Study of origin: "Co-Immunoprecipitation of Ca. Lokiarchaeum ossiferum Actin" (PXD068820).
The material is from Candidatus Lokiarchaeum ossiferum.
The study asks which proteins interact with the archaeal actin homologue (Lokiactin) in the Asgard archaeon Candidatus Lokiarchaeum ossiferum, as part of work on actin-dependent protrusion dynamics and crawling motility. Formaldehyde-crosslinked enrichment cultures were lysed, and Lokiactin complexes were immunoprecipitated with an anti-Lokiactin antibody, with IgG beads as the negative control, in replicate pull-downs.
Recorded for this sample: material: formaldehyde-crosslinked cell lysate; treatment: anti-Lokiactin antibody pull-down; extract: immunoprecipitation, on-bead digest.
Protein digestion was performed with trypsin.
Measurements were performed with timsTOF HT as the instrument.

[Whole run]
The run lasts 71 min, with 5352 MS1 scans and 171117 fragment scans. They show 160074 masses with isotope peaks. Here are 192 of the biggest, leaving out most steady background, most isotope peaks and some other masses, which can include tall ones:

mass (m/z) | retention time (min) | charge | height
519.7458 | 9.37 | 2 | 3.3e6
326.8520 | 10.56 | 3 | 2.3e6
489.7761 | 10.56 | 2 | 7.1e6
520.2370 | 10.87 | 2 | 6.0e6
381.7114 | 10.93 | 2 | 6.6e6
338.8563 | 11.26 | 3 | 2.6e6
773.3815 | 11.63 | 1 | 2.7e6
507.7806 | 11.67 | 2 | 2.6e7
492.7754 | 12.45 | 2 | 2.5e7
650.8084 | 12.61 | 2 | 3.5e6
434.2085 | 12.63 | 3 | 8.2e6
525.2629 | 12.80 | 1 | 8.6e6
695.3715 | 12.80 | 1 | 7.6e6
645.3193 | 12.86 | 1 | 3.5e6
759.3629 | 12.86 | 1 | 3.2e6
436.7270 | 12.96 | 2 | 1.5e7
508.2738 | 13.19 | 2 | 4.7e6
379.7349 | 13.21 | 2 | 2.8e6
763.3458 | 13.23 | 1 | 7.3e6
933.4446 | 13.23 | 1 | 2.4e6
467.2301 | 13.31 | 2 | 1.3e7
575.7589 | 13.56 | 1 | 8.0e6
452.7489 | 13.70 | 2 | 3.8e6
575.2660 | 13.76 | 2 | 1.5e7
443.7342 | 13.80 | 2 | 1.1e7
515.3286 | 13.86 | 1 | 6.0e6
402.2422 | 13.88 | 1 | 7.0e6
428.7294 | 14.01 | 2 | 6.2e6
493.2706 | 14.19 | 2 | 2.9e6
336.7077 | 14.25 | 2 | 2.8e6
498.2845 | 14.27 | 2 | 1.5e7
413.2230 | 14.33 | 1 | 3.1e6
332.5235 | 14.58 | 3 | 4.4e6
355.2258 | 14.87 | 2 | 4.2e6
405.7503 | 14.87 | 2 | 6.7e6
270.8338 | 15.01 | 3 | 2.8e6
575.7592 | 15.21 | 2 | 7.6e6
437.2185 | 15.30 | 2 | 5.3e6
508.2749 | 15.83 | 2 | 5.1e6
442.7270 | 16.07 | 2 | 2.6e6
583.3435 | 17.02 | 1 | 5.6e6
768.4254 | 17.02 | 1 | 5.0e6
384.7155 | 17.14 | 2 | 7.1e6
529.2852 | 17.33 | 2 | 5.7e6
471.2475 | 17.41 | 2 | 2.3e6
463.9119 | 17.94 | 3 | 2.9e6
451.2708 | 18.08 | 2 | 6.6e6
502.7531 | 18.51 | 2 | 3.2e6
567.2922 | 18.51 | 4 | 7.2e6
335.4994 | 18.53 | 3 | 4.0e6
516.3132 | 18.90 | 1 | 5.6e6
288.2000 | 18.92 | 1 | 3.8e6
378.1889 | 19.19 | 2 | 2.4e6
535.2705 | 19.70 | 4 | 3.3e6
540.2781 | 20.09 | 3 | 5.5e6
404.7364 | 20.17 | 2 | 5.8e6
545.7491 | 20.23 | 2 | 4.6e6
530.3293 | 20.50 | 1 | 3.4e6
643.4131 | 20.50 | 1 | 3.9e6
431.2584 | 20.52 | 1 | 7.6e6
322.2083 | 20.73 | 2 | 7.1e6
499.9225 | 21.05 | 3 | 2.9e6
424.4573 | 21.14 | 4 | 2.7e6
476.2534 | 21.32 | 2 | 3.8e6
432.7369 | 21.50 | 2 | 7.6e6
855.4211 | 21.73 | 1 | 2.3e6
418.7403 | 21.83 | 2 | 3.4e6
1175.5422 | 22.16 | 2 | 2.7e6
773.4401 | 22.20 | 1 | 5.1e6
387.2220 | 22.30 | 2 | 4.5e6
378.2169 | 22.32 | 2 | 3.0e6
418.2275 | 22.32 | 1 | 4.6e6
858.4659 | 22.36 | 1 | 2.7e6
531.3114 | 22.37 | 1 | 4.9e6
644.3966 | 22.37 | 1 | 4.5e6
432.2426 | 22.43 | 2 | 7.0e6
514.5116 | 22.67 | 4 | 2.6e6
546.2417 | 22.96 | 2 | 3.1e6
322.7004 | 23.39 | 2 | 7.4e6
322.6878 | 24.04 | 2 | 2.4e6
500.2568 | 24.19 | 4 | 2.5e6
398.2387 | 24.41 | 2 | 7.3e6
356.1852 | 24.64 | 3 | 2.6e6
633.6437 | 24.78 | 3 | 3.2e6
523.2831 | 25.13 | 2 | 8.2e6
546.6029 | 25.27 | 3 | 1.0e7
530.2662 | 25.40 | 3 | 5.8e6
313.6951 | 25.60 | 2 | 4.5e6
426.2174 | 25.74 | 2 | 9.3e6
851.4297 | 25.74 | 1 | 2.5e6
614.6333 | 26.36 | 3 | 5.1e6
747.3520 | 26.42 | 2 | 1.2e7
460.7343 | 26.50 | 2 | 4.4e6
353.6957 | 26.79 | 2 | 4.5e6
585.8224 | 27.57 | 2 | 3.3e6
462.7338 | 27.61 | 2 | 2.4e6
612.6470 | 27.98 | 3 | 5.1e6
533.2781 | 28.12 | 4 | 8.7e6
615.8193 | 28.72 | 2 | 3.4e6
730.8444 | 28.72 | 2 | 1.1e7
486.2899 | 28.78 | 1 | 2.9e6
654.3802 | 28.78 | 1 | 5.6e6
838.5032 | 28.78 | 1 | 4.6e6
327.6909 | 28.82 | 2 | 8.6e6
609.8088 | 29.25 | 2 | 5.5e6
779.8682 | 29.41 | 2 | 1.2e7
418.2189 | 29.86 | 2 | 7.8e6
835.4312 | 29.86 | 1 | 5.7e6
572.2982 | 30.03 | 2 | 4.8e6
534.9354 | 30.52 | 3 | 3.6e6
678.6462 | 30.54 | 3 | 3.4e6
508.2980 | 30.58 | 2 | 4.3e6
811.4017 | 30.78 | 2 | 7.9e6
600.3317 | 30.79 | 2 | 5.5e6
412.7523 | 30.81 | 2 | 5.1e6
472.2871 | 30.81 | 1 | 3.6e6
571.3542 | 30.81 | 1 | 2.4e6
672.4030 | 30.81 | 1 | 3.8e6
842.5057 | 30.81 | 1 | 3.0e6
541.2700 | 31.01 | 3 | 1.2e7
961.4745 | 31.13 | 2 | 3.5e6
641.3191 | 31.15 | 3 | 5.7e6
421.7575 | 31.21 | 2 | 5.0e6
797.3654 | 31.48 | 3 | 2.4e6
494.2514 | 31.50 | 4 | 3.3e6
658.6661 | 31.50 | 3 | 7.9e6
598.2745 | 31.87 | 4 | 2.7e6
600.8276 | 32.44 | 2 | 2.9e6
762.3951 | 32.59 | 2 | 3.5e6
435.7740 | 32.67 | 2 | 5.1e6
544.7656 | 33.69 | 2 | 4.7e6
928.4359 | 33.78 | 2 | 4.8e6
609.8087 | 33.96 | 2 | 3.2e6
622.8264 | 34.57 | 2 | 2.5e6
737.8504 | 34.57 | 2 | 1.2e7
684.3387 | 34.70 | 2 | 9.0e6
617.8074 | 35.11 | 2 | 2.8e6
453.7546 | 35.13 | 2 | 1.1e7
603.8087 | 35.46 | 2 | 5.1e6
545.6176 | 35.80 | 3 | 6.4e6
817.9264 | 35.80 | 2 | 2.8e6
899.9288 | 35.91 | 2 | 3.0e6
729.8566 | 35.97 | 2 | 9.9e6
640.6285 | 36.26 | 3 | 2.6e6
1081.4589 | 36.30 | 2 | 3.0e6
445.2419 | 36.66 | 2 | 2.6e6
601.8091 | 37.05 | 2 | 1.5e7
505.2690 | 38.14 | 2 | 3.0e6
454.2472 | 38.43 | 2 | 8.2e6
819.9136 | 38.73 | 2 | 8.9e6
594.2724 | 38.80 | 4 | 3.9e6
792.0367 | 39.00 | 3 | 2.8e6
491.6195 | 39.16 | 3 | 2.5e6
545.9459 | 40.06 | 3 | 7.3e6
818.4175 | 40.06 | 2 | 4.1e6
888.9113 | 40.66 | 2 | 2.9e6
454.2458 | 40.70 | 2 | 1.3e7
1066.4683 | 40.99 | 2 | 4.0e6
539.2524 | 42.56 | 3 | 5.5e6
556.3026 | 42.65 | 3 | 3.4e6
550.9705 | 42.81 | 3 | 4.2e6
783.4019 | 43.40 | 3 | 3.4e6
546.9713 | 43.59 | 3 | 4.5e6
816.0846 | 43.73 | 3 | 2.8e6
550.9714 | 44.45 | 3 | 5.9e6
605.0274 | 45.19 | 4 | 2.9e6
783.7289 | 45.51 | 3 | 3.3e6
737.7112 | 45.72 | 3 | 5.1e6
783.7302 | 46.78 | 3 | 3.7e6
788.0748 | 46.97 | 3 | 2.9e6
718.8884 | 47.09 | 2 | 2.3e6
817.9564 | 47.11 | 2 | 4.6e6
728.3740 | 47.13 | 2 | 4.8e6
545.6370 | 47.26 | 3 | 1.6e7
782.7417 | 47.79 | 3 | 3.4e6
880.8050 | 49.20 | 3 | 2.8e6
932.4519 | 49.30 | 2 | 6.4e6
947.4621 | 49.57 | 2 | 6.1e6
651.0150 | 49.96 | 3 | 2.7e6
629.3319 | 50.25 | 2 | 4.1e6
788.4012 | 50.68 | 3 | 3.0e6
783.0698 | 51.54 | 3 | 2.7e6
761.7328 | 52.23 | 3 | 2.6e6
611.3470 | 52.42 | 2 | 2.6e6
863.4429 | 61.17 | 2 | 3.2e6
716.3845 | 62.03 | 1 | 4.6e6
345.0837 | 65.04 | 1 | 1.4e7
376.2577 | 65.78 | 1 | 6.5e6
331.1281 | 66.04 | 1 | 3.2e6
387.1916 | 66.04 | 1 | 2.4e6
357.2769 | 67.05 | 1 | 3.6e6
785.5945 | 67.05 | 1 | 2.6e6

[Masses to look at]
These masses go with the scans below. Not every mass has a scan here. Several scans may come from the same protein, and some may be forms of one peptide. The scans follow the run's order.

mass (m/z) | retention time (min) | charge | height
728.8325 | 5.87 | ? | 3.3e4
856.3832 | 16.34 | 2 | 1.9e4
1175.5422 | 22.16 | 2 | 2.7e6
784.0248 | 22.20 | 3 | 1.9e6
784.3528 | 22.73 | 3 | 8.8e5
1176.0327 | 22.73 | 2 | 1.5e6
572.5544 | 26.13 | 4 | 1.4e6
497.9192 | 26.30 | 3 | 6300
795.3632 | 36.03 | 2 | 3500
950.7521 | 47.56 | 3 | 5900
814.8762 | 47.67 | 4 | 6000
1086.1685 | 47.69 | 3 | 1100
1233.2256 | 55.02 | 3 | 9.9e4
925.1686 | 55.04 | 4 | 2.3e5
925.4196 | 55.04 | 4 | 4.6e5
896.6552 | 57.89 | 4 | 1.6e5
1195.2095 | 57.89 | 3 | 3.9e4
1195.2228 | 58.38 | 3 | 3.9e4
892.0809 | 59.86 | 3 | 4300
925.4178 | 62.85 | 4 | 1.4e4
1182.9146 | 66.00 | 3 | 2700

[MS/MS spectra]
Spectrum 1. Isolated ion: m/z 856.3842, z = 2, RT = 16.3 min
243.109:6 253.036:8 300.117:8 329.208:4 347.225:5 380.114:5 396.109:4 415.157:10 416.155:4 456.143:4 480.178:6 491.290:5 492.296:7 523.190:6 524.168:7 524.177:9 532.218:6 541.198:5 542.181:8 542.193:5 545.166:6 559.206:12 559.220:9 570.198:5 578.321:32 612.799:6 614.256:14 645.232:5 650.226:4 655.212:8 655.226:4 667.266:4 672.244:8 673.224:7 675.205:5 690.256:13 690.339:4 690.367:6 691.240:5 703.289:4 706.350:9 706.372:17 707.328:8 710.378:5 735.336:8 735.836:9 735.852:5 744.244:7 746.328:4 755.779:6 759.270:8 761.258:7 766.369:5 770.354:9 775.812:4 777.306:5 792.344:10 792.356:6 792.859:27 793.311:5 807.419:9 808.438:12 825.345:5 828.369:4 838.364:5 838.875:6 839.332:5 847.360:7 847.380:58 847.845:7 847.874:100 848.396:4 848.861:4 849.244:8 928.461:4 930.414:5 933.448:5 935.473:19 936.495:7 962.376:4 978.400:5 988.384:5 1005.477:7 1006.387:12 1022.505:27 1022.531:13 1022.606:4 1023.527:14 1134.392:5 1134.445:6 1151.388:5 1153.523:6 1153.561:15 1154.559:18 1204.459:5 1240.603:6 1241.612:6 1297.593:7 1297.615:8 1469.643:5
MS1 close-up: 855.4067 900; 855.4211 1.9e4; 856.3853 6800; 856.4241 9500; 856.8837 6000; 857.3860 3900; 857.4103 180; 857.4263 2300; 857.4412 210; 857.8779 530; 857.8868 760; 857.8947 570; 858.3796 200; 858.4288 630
Ion assignments:
243.109: b3+
347.225: y3+
415.157: b5+
491.290: y5+
541.198: b7-H2O+
542.181: b7-NH3+
559.206: b7+
578.321: y6+
672.244: b8-H2O+
673.224: b8-NH3+
690.256: b8+
706.372: y7+
735.336: y15++
735.836: y15++ 13C
759.270: b9-H2O+
792.356: y16++
807.419: y8+
847.380: prec-H2O++
847.874: prec-NH3++
935.473: y9+
978.400: a11+
988.384: b11-H2O+
1005.477: y10-NH3+
1006.387: b11+
1022.505: y10+
1134.445: b12+
1153.561: y11+
1154.559: y11+ 13C
1204.459: b13-NH3+
1240.603: y12+
1241.612: y12+ 13C
1297.615: y13+
1469.643: y15+
Putative peptide: GANGDGSMSQTQSGSTVK
Confidence: 0.99
From: Protease 1 (P15636, Achromobacter lyticus), a common contaminant

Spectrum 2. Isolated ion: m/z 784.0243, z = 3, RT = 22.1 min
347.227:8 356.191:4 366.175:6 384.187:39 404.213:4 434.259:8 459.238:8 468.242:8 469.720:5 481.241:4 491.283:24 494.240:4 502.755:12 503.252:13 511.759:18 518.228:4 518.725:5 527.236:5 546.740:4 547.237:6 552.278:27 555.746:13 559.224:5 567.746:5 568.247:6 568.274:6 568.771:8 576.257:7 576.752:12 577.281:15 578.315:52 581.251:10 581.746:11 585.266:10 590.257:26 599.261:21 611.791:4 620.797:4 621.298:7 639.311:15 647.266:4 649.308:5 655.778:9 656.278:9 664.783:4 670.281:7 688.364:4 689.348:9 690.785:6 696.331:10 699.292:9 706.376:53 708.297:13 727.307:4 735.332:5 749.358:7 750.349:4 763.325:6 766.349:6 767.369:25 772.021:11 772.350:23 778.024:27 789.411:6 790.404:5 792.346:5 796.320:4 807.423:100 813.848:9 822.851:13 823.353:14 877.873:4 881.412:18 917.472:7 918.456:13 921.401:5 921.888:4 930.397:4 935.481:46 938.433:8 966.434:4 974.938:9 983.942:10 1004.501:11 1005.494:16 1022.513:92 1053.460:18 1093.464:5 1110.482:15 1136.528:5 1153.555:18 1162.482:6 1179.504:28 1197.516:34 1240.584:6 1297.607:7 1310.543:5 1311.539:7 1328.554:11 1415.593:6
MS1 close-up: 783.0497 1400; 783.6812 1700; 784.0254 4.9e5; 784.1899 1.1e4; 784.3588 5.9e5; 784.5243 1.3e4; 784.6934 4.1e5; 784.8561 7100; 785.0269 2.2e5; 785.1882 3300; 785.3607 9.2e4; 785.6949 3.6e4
Relative to scan 1, the neutral mass is about 638.30 Da heavier. Shared peaks include that scan's y8+, y9+, y10+, y11+, y12+, y13+, y15++ and y16++. Shifted by that mass: scan 1's b3+ to 881.412 (b10+ here), b5+ to 1053.460 (b12+ here), b7+ to 1197.516 (b14+ here), b8+ to 1328.554 (b15+ here).
Ion assignments:
347.227: y3+
356.191: a4+
366.175: b4-H2O+
384.187: b4+
404.213: y8++
434.259: y4+
459.238: y9-H2O++
468.242: y9++
481.241: b5+
491.283: y5+
502.755: y10-H2O++
503.252: y10-NH3++
511.759: y10++
552.278: b6+
568.274: y11-H2O++
568.771: y11-NH3++
577.281: y11++
578.315: y6+
611.791: y12-H2O++
620.797: y12++
621.298: b7-H2O+
639.311: b7+
649.308: y13++
688.364: y7-H2O+
689.348: y7-NH3+
696.331: b8+
706.376: y7+
735.332: y15++
749.358: b9-H2O+
750.349: b9-NH3+
767.369: b9+
778.024: prec-H2O+++
789.411: y8-H2O+
792.346: y16++
807.423: y8+
881.412: b10+
917.472: y9-H2O+
918.456: y9-NH3+
921.401: b11-NH3+
935.481: y9+
938.433: b11+
974.938: y21-H2O++
983.942: y21++
1004.501: y10-H2O+
1005.494: y10-NH3+
1022.513: y10+
1053.460: b12+
1093.464: b13-NH3+
1110.482: b13+
1136.528: y11-NH3+
1153.555: y11+
1179.504: b14-H2O+
1197.516: b14+
1240.584: y12+
1297.607: y13+
1310.543: b15-H2O+
1311.539: b15-NH3+
1328.554: b15+
1415.593: b16+
Putative peptide: APNTPASGANGDGSMSQTQSGSTVK
Confidence: 0.98
From: Protease 1 (P15636, Achromobacter lyticus), a common contaminant

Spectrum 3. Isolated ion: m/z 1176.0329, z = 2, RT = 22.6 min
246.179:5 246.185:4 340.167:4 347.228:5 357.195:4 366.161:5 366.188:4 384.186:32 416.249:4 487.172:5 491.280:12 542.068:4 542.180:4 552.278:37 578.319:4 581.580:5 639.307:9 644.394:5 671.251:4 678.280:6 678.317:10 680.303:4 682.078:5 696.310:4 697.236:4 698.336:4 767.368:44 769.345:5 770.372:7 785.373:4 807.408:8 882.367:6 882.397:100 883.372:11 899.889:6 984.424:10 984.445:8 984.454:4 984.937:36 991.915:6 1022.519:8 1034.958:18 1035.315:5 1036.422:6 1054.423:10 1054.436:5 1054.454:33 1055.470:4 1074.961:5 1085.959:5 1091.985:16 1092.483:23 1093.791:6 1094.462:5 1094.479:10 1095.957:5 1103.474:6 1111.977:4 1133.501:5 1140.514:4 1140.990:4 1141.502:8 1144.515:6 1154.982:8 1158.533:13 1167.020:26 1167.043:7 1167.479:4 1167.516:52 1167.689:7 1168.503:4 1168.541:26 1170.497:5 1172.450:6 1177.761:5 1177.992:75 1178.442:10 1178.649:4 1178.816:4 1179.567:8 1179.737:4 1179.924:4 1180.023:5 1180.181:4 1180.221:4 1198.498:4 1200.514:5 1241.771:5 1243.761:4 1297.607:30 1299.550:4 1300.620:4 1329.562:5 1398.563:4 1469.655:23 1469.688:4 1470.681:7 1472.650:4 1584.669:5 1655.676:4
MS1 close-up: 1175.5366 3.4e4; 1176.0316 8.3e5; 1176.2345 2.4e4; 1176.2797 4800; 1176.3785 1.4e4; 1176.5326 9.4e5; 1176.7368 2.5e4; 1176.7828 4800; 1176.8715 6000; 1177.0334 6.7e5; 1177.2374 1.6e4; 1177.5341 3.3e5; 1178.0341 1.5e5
Relative to scan 2, the neutral mass is about 1.00 Da heavier. Recurring here: that scan's b7+, b9+, y3+, y5+, y6+, y8+, y10+ and y13+. Moved by the same mass, divided by the ion's charge: scan 2's b10+ to 882.397, b14+ to 1198.498, b15+ to 1329.562, y21++ to 984.424.
Ion assignments:
246.179: y2+
347.228: y3+
384.186: b4+
416.249: y4-H2O+
491.280: y5+
552.278: b6+
578.319: y6+
639.307: b7+
678.317: b8-H2O+
767.368: b9+
807.408: y8+
882.397: b10+
984.424: y21++
1022.519: y10+
1034.958: y22++
1036.422: b12-H2O+
1054.436: b12+
1091.985: y23++
1092.483: y23++ 13C
1140.514: y24++
1167.020: prec-H2O++
1167.516: prec-NH3++
1170.497: a14+
1198.498: b14+
1297.607: y13+
1329.562: b15+
1398.563: b16-H2O+
1469.655: y15+
1584.669: y16+
Putative peptide: APNTPASGAN[Deamidated]GDGSMSQTQSGSTVK
Confidence: 0.99
From: Protease 1 (P15636, Achromobacter lyticus), a common contaminant

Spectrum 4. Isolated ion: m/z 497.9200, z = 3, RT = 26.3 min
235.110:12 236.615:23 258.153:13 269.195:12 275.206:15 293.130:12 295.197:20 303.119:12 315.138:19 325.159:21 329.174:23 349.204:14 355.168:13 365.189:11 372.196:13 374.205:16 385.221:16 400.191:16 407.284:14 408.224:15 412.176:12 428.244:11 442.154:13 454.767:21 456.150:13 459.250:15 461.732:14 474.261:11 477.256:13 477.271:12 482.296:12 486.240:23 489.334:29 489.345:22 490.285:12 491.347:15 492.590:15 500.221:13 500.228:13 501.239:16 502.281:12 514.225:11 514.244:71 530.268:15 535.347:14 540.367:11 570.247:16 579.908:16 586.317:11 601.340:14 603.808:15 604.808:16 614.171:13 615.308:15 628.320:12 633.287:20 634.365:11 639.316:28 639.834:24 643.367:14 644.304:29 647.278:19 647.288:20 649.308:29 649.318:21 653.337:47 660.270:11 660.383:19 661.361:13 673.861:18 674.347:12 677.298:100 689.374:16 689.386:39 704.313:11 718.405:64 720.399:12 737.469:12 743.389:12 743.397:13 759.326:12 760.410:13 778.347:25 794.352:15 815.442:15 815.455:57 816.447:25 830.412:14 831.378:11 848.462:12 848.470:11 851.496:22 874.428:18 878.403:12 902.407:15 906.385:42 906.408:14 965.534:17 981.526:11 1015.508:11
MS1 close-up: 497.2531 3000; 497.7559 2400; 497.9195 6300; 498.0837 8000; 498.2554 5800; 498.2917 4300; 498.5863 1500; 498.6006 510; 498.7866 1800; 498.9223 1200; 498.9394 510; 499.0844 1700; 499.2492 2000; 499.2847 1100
Ion assignments:
372.196: a3+
400.191: b3+
408.224: y8++
477.256: y4+
486.240: a4+
514.244: b4+
649.308: a5+
660.270: b5-NH3+
677.298: b5+
718.405: y7+
815.455: y8+
831.378: b7+
902.407: b8+
1015.508: b9+
Putative peptide: RDQNYPGAIAIHH
Confidence: 0.99
From: Protease 1 (P15636, Achromobacter lyticus), a common contaminant

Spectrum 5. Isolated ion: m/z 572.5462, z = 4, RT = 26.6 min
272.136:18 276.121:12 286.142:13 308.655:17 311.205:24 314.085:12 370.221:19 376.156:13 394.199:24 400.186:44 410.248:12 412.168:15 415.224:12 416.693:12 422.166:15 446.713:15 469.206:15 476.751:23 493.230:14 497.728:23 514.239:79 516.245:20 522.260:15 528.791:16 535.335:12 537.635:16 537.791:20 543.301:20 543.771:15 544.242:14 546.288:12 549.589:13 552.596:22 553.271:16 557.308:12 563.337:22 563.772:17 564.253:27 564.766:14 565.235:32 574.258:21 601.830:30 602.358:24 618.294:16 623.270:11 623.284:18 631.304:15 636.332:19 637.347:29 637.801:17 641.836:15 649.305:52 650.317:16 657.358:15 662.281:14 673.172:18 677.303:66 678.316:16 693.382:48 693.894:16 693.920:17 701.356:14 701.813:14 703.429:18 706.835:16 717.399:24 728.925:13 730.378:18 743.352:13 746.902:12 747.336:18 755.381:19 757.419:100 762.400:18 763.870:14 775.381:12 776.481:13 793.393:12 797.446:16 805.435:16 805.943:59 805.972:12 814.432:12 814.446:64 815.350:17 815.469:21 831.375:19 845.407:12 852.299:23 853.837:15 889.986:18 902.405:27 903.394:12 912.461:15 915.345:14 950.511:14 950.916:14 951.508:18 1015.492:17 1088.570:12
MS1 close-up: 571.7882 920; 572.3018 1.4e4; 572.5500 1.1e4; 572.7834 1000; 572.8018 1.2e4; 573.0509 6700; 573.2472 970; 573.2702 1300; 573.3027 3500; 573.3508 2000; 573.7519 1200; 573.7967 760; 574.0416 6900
Compared with scan 4, this peptide measures about 795.42 Da heavier. Recurring here: scan 4's b3+, b4+, b5+, b7+, b8+ and b9+. Shifted by that mass, divided by the ion's charge: scan 4's y8++ to 805.943 (y15++ here).
Ion assignments:
272.136: b2+
286.142: N[Deamidated]VA internal
400.186: b3+
415.224: y3-NH3+
514.239: b4+
537.635: y15+++
543.771: b10++
602.358: y5+
649.305: a5+
677.303: b5+
693.382: y12++
717.399: y6+
757.419: y14++
805.943: y15++
814.446: y7+
831.375: b7+
902.405: b8+
951.508: y8+
1015.492: b9+
1088.570: y9+
Putative peptide: RDQNYPGAIAIHHPN[Deamidated]VAEKR
Confidence: 0.95
From: Protease 1 (P15636, Achromobacter lyticus), a common contaminant

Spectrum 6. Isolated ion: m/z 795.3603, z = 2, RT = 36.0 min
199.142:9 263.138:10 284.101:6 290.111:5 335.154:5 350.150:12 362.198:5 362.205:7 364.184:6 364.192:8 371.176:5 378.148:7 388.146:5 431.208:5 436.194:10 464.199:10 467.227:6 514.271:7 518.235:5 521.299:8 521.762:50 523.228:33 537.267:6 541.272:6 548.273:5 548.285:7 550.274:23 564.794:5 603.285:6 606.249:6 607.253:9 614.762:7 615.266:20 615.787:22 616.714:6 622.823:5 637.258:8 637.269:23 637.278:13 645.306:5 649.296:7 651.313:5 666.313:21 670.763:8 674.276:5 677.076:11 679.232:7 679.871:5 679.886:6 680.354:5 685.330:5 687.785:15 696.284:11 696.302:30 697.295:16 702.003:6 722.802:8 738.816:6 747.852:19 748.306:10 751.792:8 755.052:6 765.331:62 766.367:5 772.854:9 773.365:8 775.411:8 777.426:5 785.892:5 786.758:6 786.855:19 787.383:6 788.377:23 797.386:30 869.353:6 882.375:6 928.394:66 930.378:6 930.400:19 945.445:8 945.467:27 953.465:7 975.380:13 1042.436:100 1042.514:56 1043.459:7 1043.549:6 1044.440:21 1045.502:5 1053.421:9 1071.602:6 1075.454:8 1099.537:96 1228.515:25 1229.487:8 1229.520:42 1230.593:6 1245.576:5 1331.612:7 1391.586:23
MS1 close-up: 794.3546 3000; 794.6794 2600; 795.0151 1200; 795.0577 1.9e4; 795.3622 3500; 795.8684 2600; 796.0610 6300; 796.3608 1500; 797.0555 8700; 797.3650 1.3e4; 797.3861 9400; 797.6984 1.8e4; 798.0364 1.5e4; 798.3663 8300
Ion assignments:
199.142: b2+
335.154: y2+
362.205: b3+
436.194: y3+
523.228: y4+
548.285: b4+
606.249: y9-NH3++
614.762: y9++
637.269: y5+
645.306: b5-NH3+
687.785: y10-NH3++
696.302: y10++
748.306: y6-NH3+
765.331: y6+
786.855: prec-NH3++
928.394: y7+
953.465: b7+
1042.436: y8+
1228.515: y9+
1391.586: y10+
Putative peptide: VVYWNYQNSTC[Carbamidomethyl]R
Confidence: 0.99
From: Protease 1 (P15636, Achromobacter lyticus), a common contaminant

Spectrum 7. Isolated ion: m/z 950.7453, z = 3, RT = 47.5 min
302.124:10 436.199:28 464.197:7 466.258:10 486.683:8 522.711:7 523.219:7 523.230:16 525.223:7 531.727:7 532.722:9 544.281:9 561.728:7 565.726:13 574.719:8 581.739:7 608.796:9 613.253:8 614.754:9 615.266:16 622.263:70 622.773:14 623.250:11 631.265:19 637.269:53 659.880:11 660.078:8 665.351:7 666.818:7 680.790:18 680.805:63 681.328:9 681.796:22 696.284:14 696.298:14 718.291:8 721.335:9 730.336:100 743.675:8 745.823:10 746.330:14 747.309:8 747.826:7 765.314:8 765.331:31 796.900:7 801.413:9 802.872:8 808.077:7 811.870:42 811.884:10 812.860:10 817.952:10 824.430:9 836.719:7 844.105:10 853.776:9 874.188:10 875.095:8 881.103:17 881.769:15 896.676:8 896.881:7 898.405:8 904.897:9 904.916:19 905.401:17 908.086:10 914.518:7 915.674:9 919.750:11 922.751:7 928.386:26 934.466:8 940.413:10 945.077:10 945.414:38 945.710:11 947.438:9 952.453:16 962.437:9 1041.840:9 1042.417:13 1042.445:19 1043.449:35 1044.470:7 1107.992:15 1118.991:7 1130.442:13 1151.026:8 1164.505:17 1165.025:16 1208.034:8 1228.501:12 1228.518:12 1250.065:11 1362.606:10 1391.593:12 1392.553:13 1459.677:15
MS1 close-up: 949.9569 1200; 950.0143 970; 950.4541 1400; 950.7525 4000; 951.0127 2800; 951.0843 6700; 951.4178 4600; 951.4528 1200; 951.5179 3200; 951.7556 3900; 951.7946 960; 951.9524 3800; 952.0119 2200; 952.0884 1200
Compared with scan 6, the neutral mass is about 1260.51 Da heavier. Recurring here: scan 6's y5+, y6+, y7+, y8+, y9+, y9++, y10+ and y10++. Shifted by that mass: that scan's b2+ to 1459.677 (b15+ here).
Ion assignments:
436.199: y3+
464.197: YWN internal
486.683: b10-H2O++
523.230: y4+
565.726: b12-H2O++
574.719: b12++
614.754: y9++
622.263: b13-H2O++
631.265: b13++
637.269: y5+
680.805: b14++
696.298: y10++
721.335: b15-H2O++
730.336: b15++
745.823: y11++
746.330: y11++ 13C
747.309: y6-H2O+
765.331: y6+
802.872: b16-H2O++
811.870: b16++
904.916: b17++
928.386: y7+
945.077: prec-NH3+++
1042.445: y8+
1043.449: b19++
1130.442: b12-H2O+
1164.505: b21++
1208.034: b22++
1228.518: y9+
1391.593: y10+
1459.677: b15+
Putative peptide: HC[Carbamidomethyl]GM[Oxidation]GTASTAASIVVYWNYQNSTC[Carbamidomethyl]R
Confidence: 0.80
Runners-up: H[Oxidation]C[Carbamidomethyl]GMGTASTAASIVVYWNYQNSTC[Carbamidomethyl]R (0.10)
From: Protease 1 (P15636, Achromobacter lyticus), a common contaminant

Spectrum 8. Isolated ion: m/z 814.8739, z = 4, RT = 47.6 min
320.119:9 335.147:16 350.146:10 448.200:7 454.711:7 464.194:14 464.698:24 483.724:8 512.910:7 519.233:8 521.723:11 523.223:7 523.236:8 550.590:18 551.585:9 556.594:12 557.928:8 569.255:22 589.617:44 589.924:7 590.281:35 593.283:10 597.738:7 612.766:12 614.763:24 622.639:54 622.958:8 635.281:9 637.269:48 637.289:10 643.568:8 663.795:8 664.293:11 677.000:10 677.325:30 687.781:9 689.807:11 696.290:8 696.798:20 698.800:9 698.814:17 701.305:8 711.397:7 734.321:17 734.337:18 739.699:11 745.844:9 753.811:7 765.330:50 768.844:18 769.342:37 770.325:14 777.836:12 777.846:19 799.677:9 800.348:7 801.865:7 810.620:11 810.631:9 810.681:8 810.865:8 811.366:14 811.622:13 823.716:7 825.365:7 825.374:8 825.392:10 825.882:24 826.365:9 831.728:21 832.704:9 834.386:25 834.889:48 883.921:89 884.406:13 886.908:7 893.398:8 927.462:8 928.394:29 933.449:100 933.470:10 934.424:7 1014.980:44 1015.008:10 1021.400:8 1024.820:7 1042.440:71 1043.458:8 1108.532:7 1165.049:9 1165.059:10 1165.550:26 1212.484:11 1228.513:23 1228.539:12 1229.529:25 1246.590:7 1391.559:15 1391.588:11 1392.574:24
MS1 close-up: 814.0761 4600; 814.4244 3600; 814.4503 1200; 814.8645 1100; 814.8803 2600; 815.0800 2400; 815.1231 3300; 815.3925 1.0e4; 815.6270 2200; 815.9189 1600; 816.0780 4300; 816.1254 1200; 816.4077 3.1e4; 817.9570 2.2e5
Against scan 6, the neutral mass is about 1666.76 Da heavier. Shared peaks include scan 6's y5+, y6+, y7+, y8+, y9+, y9++, y10+ and y10++.
Ion assignments:
335.147: y2+
464.194: YWN internal
464.698: y7++
521.723: y8++
523.223: y4+
556.594: b17+++
569.255: b11++
589.617: b18+++
612.766: b12++
614.763: y9++
622.639: b19+++
637.269: y5+
677.000: b20+++
687.781: y10-NH3++
689.807: b14-H2O++
696.290: y10++
698.814: b14++
734.321: b15++
765.330: y6+
768.844: b16-H2O++
777.846: b16++
810.620: prec-NH3++++
810.865: prec-NH3++++ 13C
825.374: b17-H2O++
834.386: b17++
834.889: b17++ 13C
883.921: b18++
886.908: y14-NH3++
928.394: y7+
933.449: b19++
1014.980: b20++
1042.440: y8+
1165.049: b22++
1228.513: y9+
1246.590: b23++
1391.588: y10+
Putative peptide: LTAHHC[Carbamidomethyl]GMGTASTAASIVVYWNYQNSTC[Carbamidomethyl]R
Confidence: 0.99
From: Protease 1 (P15636, Achromobacter lyticus), a common contaminant

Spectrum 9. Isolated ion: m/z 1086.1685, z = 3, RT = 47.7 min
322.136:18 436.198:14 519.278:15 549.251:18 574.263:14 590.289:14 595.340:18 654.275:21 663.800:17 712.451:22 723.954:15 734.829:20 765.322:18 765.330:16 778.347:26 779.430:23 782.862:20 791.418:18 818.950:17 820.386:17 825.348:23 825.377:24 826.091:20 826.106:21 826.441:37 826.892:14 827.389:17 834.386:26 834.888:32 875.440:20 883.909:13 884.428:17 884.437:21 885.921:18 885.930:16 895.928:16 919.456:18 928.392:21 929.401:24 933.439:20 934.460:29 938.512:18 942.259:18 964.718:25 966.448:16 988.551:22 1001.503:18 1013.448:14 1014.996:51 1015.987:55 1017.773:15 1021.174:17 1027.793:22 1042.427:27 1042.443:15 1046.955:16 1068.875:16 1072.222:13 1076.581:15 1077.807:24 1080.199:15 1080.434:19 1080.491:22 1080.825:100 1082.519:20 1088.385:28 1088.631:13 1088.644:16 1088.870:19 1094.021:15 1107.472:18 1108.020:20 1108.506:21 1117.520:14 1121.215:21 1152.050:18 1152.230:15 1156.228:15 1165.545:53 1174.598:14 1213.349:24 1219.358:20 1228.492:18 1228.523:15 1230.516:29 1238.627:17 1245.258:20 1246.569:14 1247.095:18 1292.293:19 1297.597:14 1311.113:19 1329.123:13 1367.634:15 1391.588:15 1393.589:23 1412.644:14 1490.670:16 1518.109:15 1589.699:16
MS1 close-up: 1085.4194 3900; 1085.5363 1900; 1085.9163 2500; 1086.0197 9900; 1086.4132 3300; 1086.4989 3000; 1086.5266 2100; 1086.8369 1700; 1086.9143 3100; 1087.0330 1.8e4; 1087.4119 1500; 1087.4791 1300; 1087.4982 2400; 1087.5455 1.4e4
The same neutral mass as scan 8, at another charge and at about the same time. The peaks in common include scan 8's b19++, b20++, b23++, y6+, y7+, y8+, y9+ and y10+.
Ion assignments:
436.198: y3+
654.275: b13-H2O++
765.330: y6+
825.377: b17-H2O++
834.386: b17++
834.888: b17++ 13C
883.909: b18++
928.392: y7+
929.401: y7+ 13C
933.439: b19++
966.448: y16++
1014.996: b20++
1042.443: y8+
1080.491: prec-NH3+++
1108.020: b21++
1228.523: y9+
1246.569: b23++
1367.634: b25++
1391.588: y10+
1490.670: y11+
1589.699: y12+
Putative peptide: LTAHHC[Carbamidomethyl]GMGTASTAASIVVYWNYQNSTC[Carbamidomethyl]R
Confidence: 0.90
From: Protease 1 (P15636, Achromobacter lyticus), a common contaminant

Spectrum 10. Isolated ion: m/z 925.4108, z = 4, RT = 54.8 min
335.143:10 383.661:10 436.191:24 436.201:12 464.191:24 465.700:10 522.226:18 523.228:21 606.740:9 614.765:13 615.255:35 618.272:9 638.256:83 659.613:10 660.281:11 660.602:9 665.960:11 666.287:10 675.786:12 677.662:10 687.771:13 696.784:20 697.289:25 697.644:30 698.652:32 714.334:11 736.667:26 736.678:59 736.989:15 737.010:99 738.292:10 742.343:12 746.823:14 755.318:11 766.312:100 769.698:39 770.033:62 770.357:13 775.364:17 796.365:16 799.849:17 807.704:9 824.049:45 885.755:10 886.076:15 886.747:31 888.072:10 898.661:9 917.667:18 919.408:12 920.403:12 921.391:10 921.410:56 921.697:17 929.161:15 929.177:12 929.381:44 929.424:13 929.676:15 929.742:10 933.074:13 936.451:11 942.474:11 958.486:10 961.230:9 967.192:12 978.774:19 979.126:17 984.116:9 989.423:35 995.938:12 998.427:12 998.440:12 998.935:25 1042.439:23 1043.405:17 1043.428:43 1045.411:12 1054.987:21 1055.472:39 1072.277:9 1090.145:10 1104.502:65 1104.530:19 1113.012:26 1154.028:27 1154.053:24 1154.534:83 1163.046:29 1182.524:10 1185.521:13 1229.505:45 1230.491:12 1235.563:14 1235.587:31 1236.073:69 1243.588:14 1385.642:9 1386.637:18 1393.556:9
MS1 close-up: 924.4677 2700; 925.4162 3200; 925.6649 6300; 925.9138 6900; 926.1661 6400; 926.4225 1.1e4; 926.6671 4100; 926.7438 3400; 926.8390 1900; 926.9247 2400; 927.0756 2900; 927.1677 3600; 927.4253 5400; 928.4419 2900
Ion assignments:
335.143: y2+
383.661: y6++
436.201: y3+
464.191: YWN internal
523.228: y4+
606.740: y9-NH3++
615.255: y9++
638.256: y5+
665.960: b19+++
666.287: b11-H2O++
687.771: y10-H2O++
696.784: y10++
697.289: y10++ 13C
736.678: b21+++
737.010: b21+++ 13C
766.312: y6+
769.698: b22+++
770.033: b22+++ 13C
824.049: b23+++
886.076: b24+++
919.408: b17++
929.381: y7+
989.423: b19-H2O++
998.427: b19++
998.935: b19++ 13C
1043.428: y8+
1054.987: b20++
1104.502: b21++
1154.028: b22++
1229.505: y9+
1235.563: b23++
1385.642: b25++
Putative peptide: MYFLTAHHC[Carbamidomethyl]GMGTASTAASIVVYWNYQN[Deamidated]STC[Carbamidomethyl]R
Confidence: 0.90
From: Protease 1 (P15636, Achromobacter lyticus), a common contaminant

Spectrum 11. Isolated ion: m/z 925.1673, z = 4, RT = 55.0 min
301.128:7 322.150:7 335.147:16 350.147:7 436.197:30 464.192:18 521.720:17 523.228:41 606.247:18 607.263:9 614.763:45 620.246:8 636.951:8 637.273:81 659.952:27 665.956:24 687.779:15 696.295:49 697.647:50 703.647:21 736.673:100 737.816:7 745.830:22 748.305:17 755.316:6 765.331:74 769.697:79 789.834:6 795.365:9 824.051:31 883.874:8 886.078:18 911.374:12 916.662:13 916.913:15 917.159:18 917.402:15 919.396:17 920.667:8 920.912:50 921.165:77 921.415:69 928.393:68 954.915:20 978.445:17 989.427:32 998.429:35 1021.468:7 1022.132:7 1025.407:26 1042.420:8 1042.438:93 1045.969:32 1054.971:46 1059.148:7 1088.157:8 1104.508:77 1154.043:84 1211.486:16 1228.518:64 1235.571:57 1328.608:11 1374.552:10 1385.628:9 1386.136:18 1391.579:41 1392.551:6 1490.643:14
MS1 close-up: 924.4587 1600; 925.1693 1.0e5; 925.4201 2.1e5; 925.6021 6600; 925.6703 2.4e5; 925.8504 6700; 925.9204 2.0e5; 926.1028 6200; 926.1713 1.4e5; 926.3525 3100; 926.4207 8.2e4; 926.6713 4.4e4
Against scan 10, the neutral mass is about 0.97 Da lighter. Shared peaks include scan 10's b22+++, b23++, b23+++, b24+++, b25++, y2+, y3+ and y4+. Shifted by that mass: scan 10's y5+ to 637.273, y6+ to 765.331, y7+ to 928.393, y8+ to 1042.438, y9+ to 1228.518.
Ion assignments:
301.128: WN internal
335.147: y2+
436.197: y3+
464.192: YWN internal
521.720: y8++
523.228: y4+
606.247: y9-NH3++
614.763: y9++
620.246: y5-NH3+
636.951: b18+++
637.273: y5+
665.956: b19+++
687.779: y10-NH3++
696.295: y10++
703.647: b20+++
736.673: b21+++
745.830: y11++
748.305: y6-NH3+
765.331: y6+
769.697: b22+++
789.834: b14++
795.365: y12++
824.051: b23+++
883.874: b16++
886.078: b24+++
911.374: y7-NH3+
919.396: b17++
920.667: prec-H2O++++
920.912: prec-NH3++++
921.165: prec-NH3++++ 13C
921.415: prec-NH3++++ 13C2
928.393: y7+
954.915: b18++
978.445: b26+++
989.427: b19-H2O++
998.429: b19++
1025.407: y8-NH3+
1042.438: y8+
1045.969: b20-H2O++
1054.971: b20++
1059.148: b28+++
1088.157: b29+++
1104.508: b21++
1154.043: b22++
1211.486: y9-NH3+
1228.518: y9+
1235.571: b23++
1328.608: b24++
1374.552: y10-NH3+
1385.628: b25++
1386.136: b25++ 13C
1391.579: y10+
1490.643: y11+
Putative peptide: MYFLTAHHC[Carbamidomethyl]GMGTASTAASIVVYWNYQNSTC[Carbamidomethyl]R
Confidence: 0.99
From: Protease 1 (P15636, Achromobacter lyticus), a common contaminant

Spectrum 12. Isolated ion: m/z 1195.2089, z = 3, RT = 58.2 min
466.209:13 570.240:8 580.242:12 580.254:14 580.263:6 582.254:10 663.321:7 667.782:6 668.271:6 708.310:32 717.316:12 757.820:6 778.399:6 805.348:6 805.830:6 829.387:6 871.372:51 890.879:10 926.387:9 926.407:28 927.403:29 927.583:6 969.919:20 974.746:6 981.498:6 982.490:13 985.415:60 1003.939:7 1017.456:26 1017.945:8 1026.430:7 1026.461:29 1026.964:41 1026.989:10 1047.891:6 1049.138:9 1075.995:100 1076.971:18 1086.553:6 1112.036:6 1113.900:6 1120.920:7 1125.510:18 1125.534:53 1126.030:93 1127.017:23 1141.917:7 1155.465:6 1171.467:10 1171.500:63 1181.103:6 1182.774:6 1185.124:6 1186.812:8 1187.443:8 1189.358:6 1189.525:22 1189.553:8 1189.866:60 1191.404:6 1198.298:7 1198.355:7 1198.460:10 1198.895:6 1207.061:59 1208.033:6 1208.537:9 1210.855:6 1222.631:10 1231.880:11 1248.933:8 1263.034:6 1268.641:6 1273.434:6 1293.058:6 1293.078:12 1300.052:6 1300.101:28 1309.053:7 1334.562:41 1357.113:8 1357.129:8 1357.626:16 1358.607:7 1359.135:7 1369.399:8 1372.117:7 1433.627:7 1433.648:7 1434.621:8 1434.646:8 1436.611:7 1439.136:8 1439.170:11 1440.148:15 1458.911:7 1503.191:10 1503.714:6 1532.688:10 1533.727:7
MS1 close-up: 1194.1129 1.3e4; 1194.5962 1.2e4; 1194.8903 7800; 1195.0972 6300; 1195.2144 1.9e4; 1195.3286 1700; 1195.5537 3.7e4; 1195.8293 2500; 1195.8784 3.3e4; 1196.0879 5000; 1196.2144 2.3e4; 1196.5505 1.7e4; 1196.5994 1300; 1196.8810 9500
Ion assignments:
466.209: y4+
580.254: y5+
667.782: y10++
708.310: y6+
717.316: y11++
871.372: y7+
890.879: b17++
926.407: b18++
969.919: b19++
985.415: y8+
1017.456: b20-H2O++
1026.461: b20++
1026.964: b20++ 13C
1075.995: b21++
1125.534: b22++
1126.030: b22++ 13C
1171.500: y9+
1189.525: prec-NH3+++
1189.866: prec-NH3+++ 13C
1207.061: b23++
1300.101: b24++
1334.562: y10+
1357.129: b25++
1357.626: b25++ 13C
1433.627: y11+
1434.621: y11+ 13C
1532.688: y12+
Putative peptide: MYFLTAHHCGMGTASTAASIVVYWNYQNSTCR
Confidence: 0.90
From: Protease 1 (P15636, Achromobacter lyticus), a common contaminant

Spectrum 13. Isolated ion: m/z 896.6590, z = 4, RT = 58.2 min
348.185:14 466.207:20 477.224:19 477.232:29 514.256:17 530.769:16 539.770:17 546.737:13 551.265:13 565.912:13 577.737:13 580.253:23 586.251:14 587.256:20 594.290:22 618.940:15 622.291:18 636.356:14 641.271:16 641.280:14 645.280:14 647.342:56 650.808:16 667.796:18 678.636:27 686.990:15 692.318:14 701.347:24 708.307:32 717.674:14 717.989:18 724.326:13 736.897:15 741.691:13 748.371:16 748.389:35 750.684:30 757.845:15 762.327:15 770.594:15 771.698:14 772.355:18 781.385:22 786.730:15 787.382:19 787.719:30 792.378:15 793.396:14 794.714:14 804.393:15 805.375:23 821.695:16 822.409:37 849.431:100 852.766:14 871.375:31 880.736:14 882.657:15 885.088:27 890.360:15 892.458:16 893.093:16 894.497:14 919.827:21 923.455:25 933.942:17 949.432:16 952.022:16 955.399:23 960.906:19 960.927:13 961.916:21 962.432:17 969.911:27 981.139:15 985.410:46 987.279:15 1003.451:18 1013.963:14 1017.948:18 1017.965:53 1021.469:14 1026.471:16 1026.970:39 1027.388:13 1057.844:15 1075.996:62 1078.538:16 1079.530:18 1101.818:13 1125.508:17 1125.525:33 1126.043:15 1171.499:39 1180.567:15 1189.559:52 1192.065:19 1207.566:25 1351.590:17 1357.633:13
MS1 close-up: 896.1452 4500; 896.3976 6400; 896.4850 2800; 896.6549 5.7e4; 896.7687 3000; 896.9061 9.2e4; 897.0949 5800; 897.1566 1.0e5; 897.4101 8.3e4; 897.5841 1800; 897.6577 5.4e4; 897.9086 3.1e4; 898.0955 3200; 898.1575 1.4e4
Same neutral mass as scan 12, in a different charge state and at about the same time. The peaks in common include that scan's b21++, b22++, y4+, y5+, y6+, y7+, y8+ and y9+.
Ion assignments:
466.207: y4+
577.737: y9-NH3++
580.253: y5+
586.251: y9++
708.307: y6+
717.674: b21+++
750.684: b22+++
757.845: y12-H2O++
871.375: y7+
960.906: b19-H2O++
969.911: b19++
985.410: y8+
1026.471: b20++
1075.996: b21++
1125.525: b22++
1171.499: y9+
1351.590: y25-H2O++
Putative peptide: MYFLTAHHCGMGTASTAASIVVYWNYQNSTCR
Confidence: 0.90
From: Protease 1 (P15636, Achromobacter lyticus), a common contaminant

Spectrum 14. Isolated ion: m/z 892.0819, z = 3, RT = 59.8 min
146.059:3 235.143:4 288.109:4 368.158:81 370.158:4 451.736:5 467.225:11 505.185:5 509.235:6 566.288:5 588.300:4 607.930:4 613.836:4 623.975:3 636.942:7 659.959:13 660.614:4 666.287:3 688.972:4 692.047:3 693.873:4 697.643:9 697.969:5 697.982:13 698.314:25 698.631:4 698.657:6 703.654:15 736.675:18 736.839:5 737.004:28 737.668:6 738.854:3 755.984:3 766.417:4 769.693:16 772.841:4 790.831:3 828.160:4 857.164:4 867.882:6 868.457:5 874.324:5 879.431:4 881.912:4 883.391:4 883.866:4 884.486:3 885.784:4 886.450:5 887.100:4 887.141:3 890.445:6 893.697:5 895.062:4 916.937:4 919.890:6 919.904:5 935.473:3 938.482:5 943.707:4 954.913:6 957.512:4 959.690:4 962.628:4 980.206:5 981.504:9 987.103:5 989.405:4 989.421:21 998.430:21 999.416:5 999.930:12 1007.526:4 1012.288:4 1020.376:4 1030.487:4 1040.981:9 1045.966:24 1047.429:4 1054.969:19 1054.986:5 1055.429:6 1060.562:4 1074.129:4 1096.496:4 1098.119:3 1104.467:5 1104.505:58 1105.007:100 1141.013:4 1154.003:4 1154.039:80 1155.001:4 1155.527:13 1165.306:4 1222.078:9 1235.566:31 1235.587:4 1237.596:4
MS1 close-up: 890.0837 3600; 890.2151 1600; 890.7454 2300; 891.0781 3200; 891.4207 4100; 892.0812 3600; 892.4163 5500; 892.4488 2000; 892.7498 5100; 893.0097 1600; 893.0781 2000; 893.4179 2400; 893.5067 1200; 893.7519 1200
Compared with scan 11, this peptide measures about 1023.42 Da lighter. The peaks in common include scan 11's b16++, b18++, b19++, b20++, b21++, b22++ and b23++. Shifted by that mass: that scan's y10+ to 368.158 (y2+ here), y11+ to 467.225 (y3+ here).
Ion assignments:
368.158: y2+
467.225: y3+
566.288: y4+
666.287: b11-H2O++
766.417: y6+
883.866: b16++
954.913: b18++
989.421: b19-H2O++
998.430: b19++
1045.966: b20-H2O++
1054.969: b20++
1104.505: b21++
1105.007: b21++ 13C
1154.039: b22++
1235.566: b23++
Putative peptide: MYFLTAHHC[Carbamidomethyl]GMGTASTAASIVVYW
Confidence: 0.85
Runners-up: something unlisted (0.15)
From: Protease 1 (P15636, Achromobacter lyticus), a common contaminant

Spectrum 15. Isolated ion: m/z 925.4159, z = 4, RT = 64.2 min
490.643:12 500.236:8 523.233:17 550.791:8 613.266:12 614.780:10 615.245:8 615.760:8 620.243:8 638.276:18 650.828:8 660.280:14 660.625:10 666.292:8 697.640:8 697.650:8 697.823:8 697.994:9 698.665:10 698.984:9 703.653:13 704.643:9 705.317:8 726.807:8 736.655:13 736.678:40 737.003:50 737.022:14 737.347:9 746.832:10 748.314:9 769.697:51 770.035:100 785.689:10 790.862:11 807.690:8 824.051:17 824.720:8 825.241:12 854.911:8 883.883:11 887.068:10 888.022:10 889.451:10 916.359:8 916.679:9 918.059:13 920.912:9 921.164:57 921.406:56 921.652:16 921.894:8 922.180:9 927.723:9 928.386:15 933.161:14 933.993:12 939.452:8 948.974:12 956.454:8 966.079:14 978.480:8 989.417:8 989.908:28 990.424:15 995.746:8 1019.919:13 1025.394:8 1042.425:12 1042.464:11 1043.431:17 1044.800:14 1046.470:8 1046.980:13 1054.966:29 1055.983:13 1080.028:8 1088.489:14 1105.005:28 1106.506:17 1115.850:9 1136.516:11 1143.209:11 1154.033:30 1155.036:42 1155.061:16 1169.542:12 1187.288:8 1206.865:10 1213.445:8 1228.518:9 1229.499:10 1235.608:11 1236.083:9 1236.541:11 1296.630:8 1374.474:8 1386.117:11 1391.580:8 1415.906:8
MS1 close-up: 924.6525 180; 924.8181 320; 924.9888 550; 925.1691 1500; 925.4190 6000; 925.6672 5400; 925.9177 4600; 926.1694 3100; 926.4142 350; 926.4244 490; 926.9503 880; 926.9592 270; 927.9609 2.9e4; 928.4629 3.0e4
Ion assignments:
523.233: y4+
613.266: b17+++
620.243: y5-NH3+
703.653: b20+++
736.678: b21+++
748.314: y6-NH3+
769.697: b22+++
770.035: b22+++ 13C
824.051: b23+++
883.883: b16++
920.912: prec-NH3++++
921.164: prec-NH3++++ 13C
928.386: y7+
989.417: b19-H2O++
1025.394: y8-NH3+
1042.425: y8+
1043.431: y8+ 13C
1054.966: b20++
1154.033: b22++
1228.518: y9+
1391.580: y10+
Putative peptide: MYFLTAHHC[Carbamidomethyl]GMGTASTAASIVVYWNYQNSTC[Carbamidomethyl]R via the M+1 peak
Confidence: 0.45
Runners-up: something unlisted (0.55)
From: Protease 1 (P15636, Achromobacter lyticus), a common contaminant, if the peptide is right

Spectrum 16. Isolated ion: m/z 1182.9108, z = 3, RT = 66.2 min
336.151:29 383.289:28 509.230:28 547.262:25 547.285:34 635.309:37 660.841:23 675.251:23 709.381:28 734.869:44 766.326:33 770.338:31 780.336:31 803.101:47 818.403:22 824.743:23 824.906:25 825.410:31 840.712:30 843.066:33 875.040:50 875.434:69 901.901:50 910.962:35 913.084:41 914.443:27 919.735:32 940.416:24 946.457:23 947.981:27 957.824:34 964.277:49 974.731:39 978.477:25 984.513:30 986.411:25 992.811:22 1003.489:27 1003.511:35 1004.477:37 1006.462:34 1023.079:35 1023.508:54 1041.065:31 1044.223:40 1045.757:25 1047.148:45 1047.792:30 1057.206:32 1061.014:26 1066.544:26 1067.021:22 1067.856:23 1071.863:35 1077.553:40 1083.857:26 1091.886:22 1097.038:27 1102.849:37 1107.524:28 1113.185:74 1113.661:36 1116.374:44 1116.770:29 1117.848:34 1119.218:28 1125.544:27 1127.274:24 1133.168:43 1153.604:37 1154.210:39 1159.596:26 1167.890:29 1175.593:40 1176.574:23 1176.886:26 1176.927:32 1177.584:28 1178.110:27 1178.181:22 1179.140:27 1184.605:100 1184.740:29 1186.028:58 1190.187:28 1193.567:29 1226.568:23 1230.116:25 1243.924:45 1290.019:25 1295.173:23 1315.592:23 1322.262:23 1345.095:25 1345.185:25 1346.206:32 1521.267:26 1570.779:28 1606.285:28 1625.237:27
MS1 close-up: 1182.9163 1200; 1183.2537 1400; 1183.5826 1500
Ion assignments:
336.151: b3+
547.262: y8++
660.841: y10++
818.403: y13++
875.434: y14++
910.962: y15++
940.416: b9-H2O+
946.457: y7+
1003.489: y17++
1061.014: y18++
1125.544: y29+++
1176.886: prec-H2O+++
1184.605: b11+
1230.116: y21-NH3++
1295.173: y22++
1570.779: y27++
1606.285: y28++
Putative peptide: ATYATSDFTLLELN[Deamidated]NAANPAFNLFWAGWDRR
Confidence: 0.80
Runners-up: ATYATSDFTLLELNN[Deamidated]AANPAFNLFWAGWDRR (0.05); something unlisted (0.15)
From: Protease 1 (P15636, Achromobacter lyticus), a common contaminant

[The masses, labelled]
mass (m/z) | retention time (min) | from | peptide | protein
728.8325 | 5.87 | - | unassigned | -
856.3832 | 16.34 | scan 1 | GANGDGSMSQTQSGSTVK | Protease 1 (P15636) of Achromobacter lyticus, a contaminant
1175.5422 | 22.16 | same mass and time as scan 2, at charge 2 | APNTPASGANGDGSMSQTQSGSTVK | Protease 1 (P15636) of Achromobacter lyticus, a contaminant
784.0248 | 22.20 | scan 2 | APNTPASGANGDGSMSQTQSGSTVK | Protease 1 (P15636) of Achromobacter lyticus, a contaminant
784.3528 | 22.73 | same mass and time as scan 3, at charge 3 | APNTPASGAN[Deamidated]GDGSMSQTQSGSTVK | Protease 1 (P15636) of Achromobacter lyticus, a contaminant
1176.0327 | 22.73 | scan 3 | APNTPASGAN[Deamidated]GDGSMSQTQSGSTVK | Protease 1 (P15636) of Achromobacter lyticus, a contaminant
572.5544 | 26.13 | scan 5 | RDQNYPGAIAIHHPN[Deamidated]VAEKR | Protease 1 (P15636) of Achromobacter lyticus, a contaminant
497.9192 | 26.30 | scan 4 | RDQNYPGAIAIHH | Protease 1 (P15636) of Achromobacter lyticus, a contaminant
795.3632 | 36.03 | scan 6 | VVYWNYQNSTC[Carbamidomethyl]R | Protease 1 (P15636) of Achromobacter lyticus, a contaminant
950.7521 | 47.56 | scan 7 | HC[Carbamidomethyl]GM[Oxidation]GTASTAASIVVYWNYQNSTC[Carbamidomethyl]R (site uncertain) | Protease 1 (P15636) of Achromobacter lyticus, a contaminant
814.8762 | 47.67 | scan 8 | LTAHHC[Carbamidomethyl]GMGTASTAASIVVYWNYQNSTC[Carbamidomethyl]R | Protease 1 (P15636) of Achromobacter lyticus, a contaminant
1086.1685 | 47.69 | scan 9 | LTAHHC[Carbamidomethyl]GMGTASTAASIVVYWNYQNSTC[Carbamidomethyl]R | Protease 1 (P15636) of Achromobacter lyticus, a contaminant
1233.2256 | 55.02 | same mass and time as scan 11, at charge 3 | MYFLTAHHC[Carbamidomethyl]GMGTASTAASIVVYWNYQNSTC[Carbamidomethyl]R | Protease 1 (P15636) of Achromobacter lyticus, a contaminant
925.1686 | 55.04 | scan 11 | MYFLTAHHC[Carbamidomethyl]GMGTASTAASIVVYWNYQNSTC[Carbamidomethyl]R | Protease 1 (P15636) of Achromobacter lyticus, a contaminant
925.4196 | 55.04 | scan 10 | MYFLTAHHC[Carbamidomethyl]GMGTASTAASIVVYWNYQN[Deamidated]STC[Carbamidomethyl]R | Protease 1 (P15636) of Achromobacter lyticus, a contaminant
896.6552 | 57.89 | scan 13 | MYFLTAHHCGMGTASTAASIVVYWNYQNSTCR | Protease 1 (P15636) of Achromobacter lyticus, a contaminant
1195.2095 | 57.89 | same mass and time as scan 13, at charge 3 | MYFLTAHHCGMGTASTAASIVVYWNYQNSTCR | Protease 1 (P15636) of Achromobacter lyticus, a contaminant
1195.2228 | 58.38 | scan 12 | MYFLTAHHCGMGTASTAASIVVYWNYQNSTCR | Protease 1 (P15636) of Achromobacter lyticus, a contaminant
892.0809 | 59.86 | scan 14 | MYFLTAHHC[Carbamidomethyl]GMGTASTAASIVVYW | Protease 1 (P15636) of Achromobacter lyticus, a contaminant
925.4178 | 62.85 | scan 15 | MYFLTAHHC[Carbamidomethyl]GMGTASTAASIVVYWNYQNSTC[Carbamidomethyl]R via the M+1 peak (only a guess) | Protease 1 (P15636) of Achromobacter lyticus, a contaminant, if the peptide is right
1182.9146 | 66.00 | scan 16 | ATYATSDFTLLELN[Deamidated]NAANPAFNLFWAGWDRR (site uncertain) | Protease 1 (P15636) of Achromobacter lyticus, a contaminant

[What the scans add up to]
- Scans 1, 2, 3, 4, 5, 6, 7, 8, 9, 10, 11, 12, 13, 14 and 16: 10 peptides of Protease 1 (P15636, Achromobacter lyticus), a common contaminant. These scans cover residues 255-361 of its 653 residues. Scan 15 may belong here too.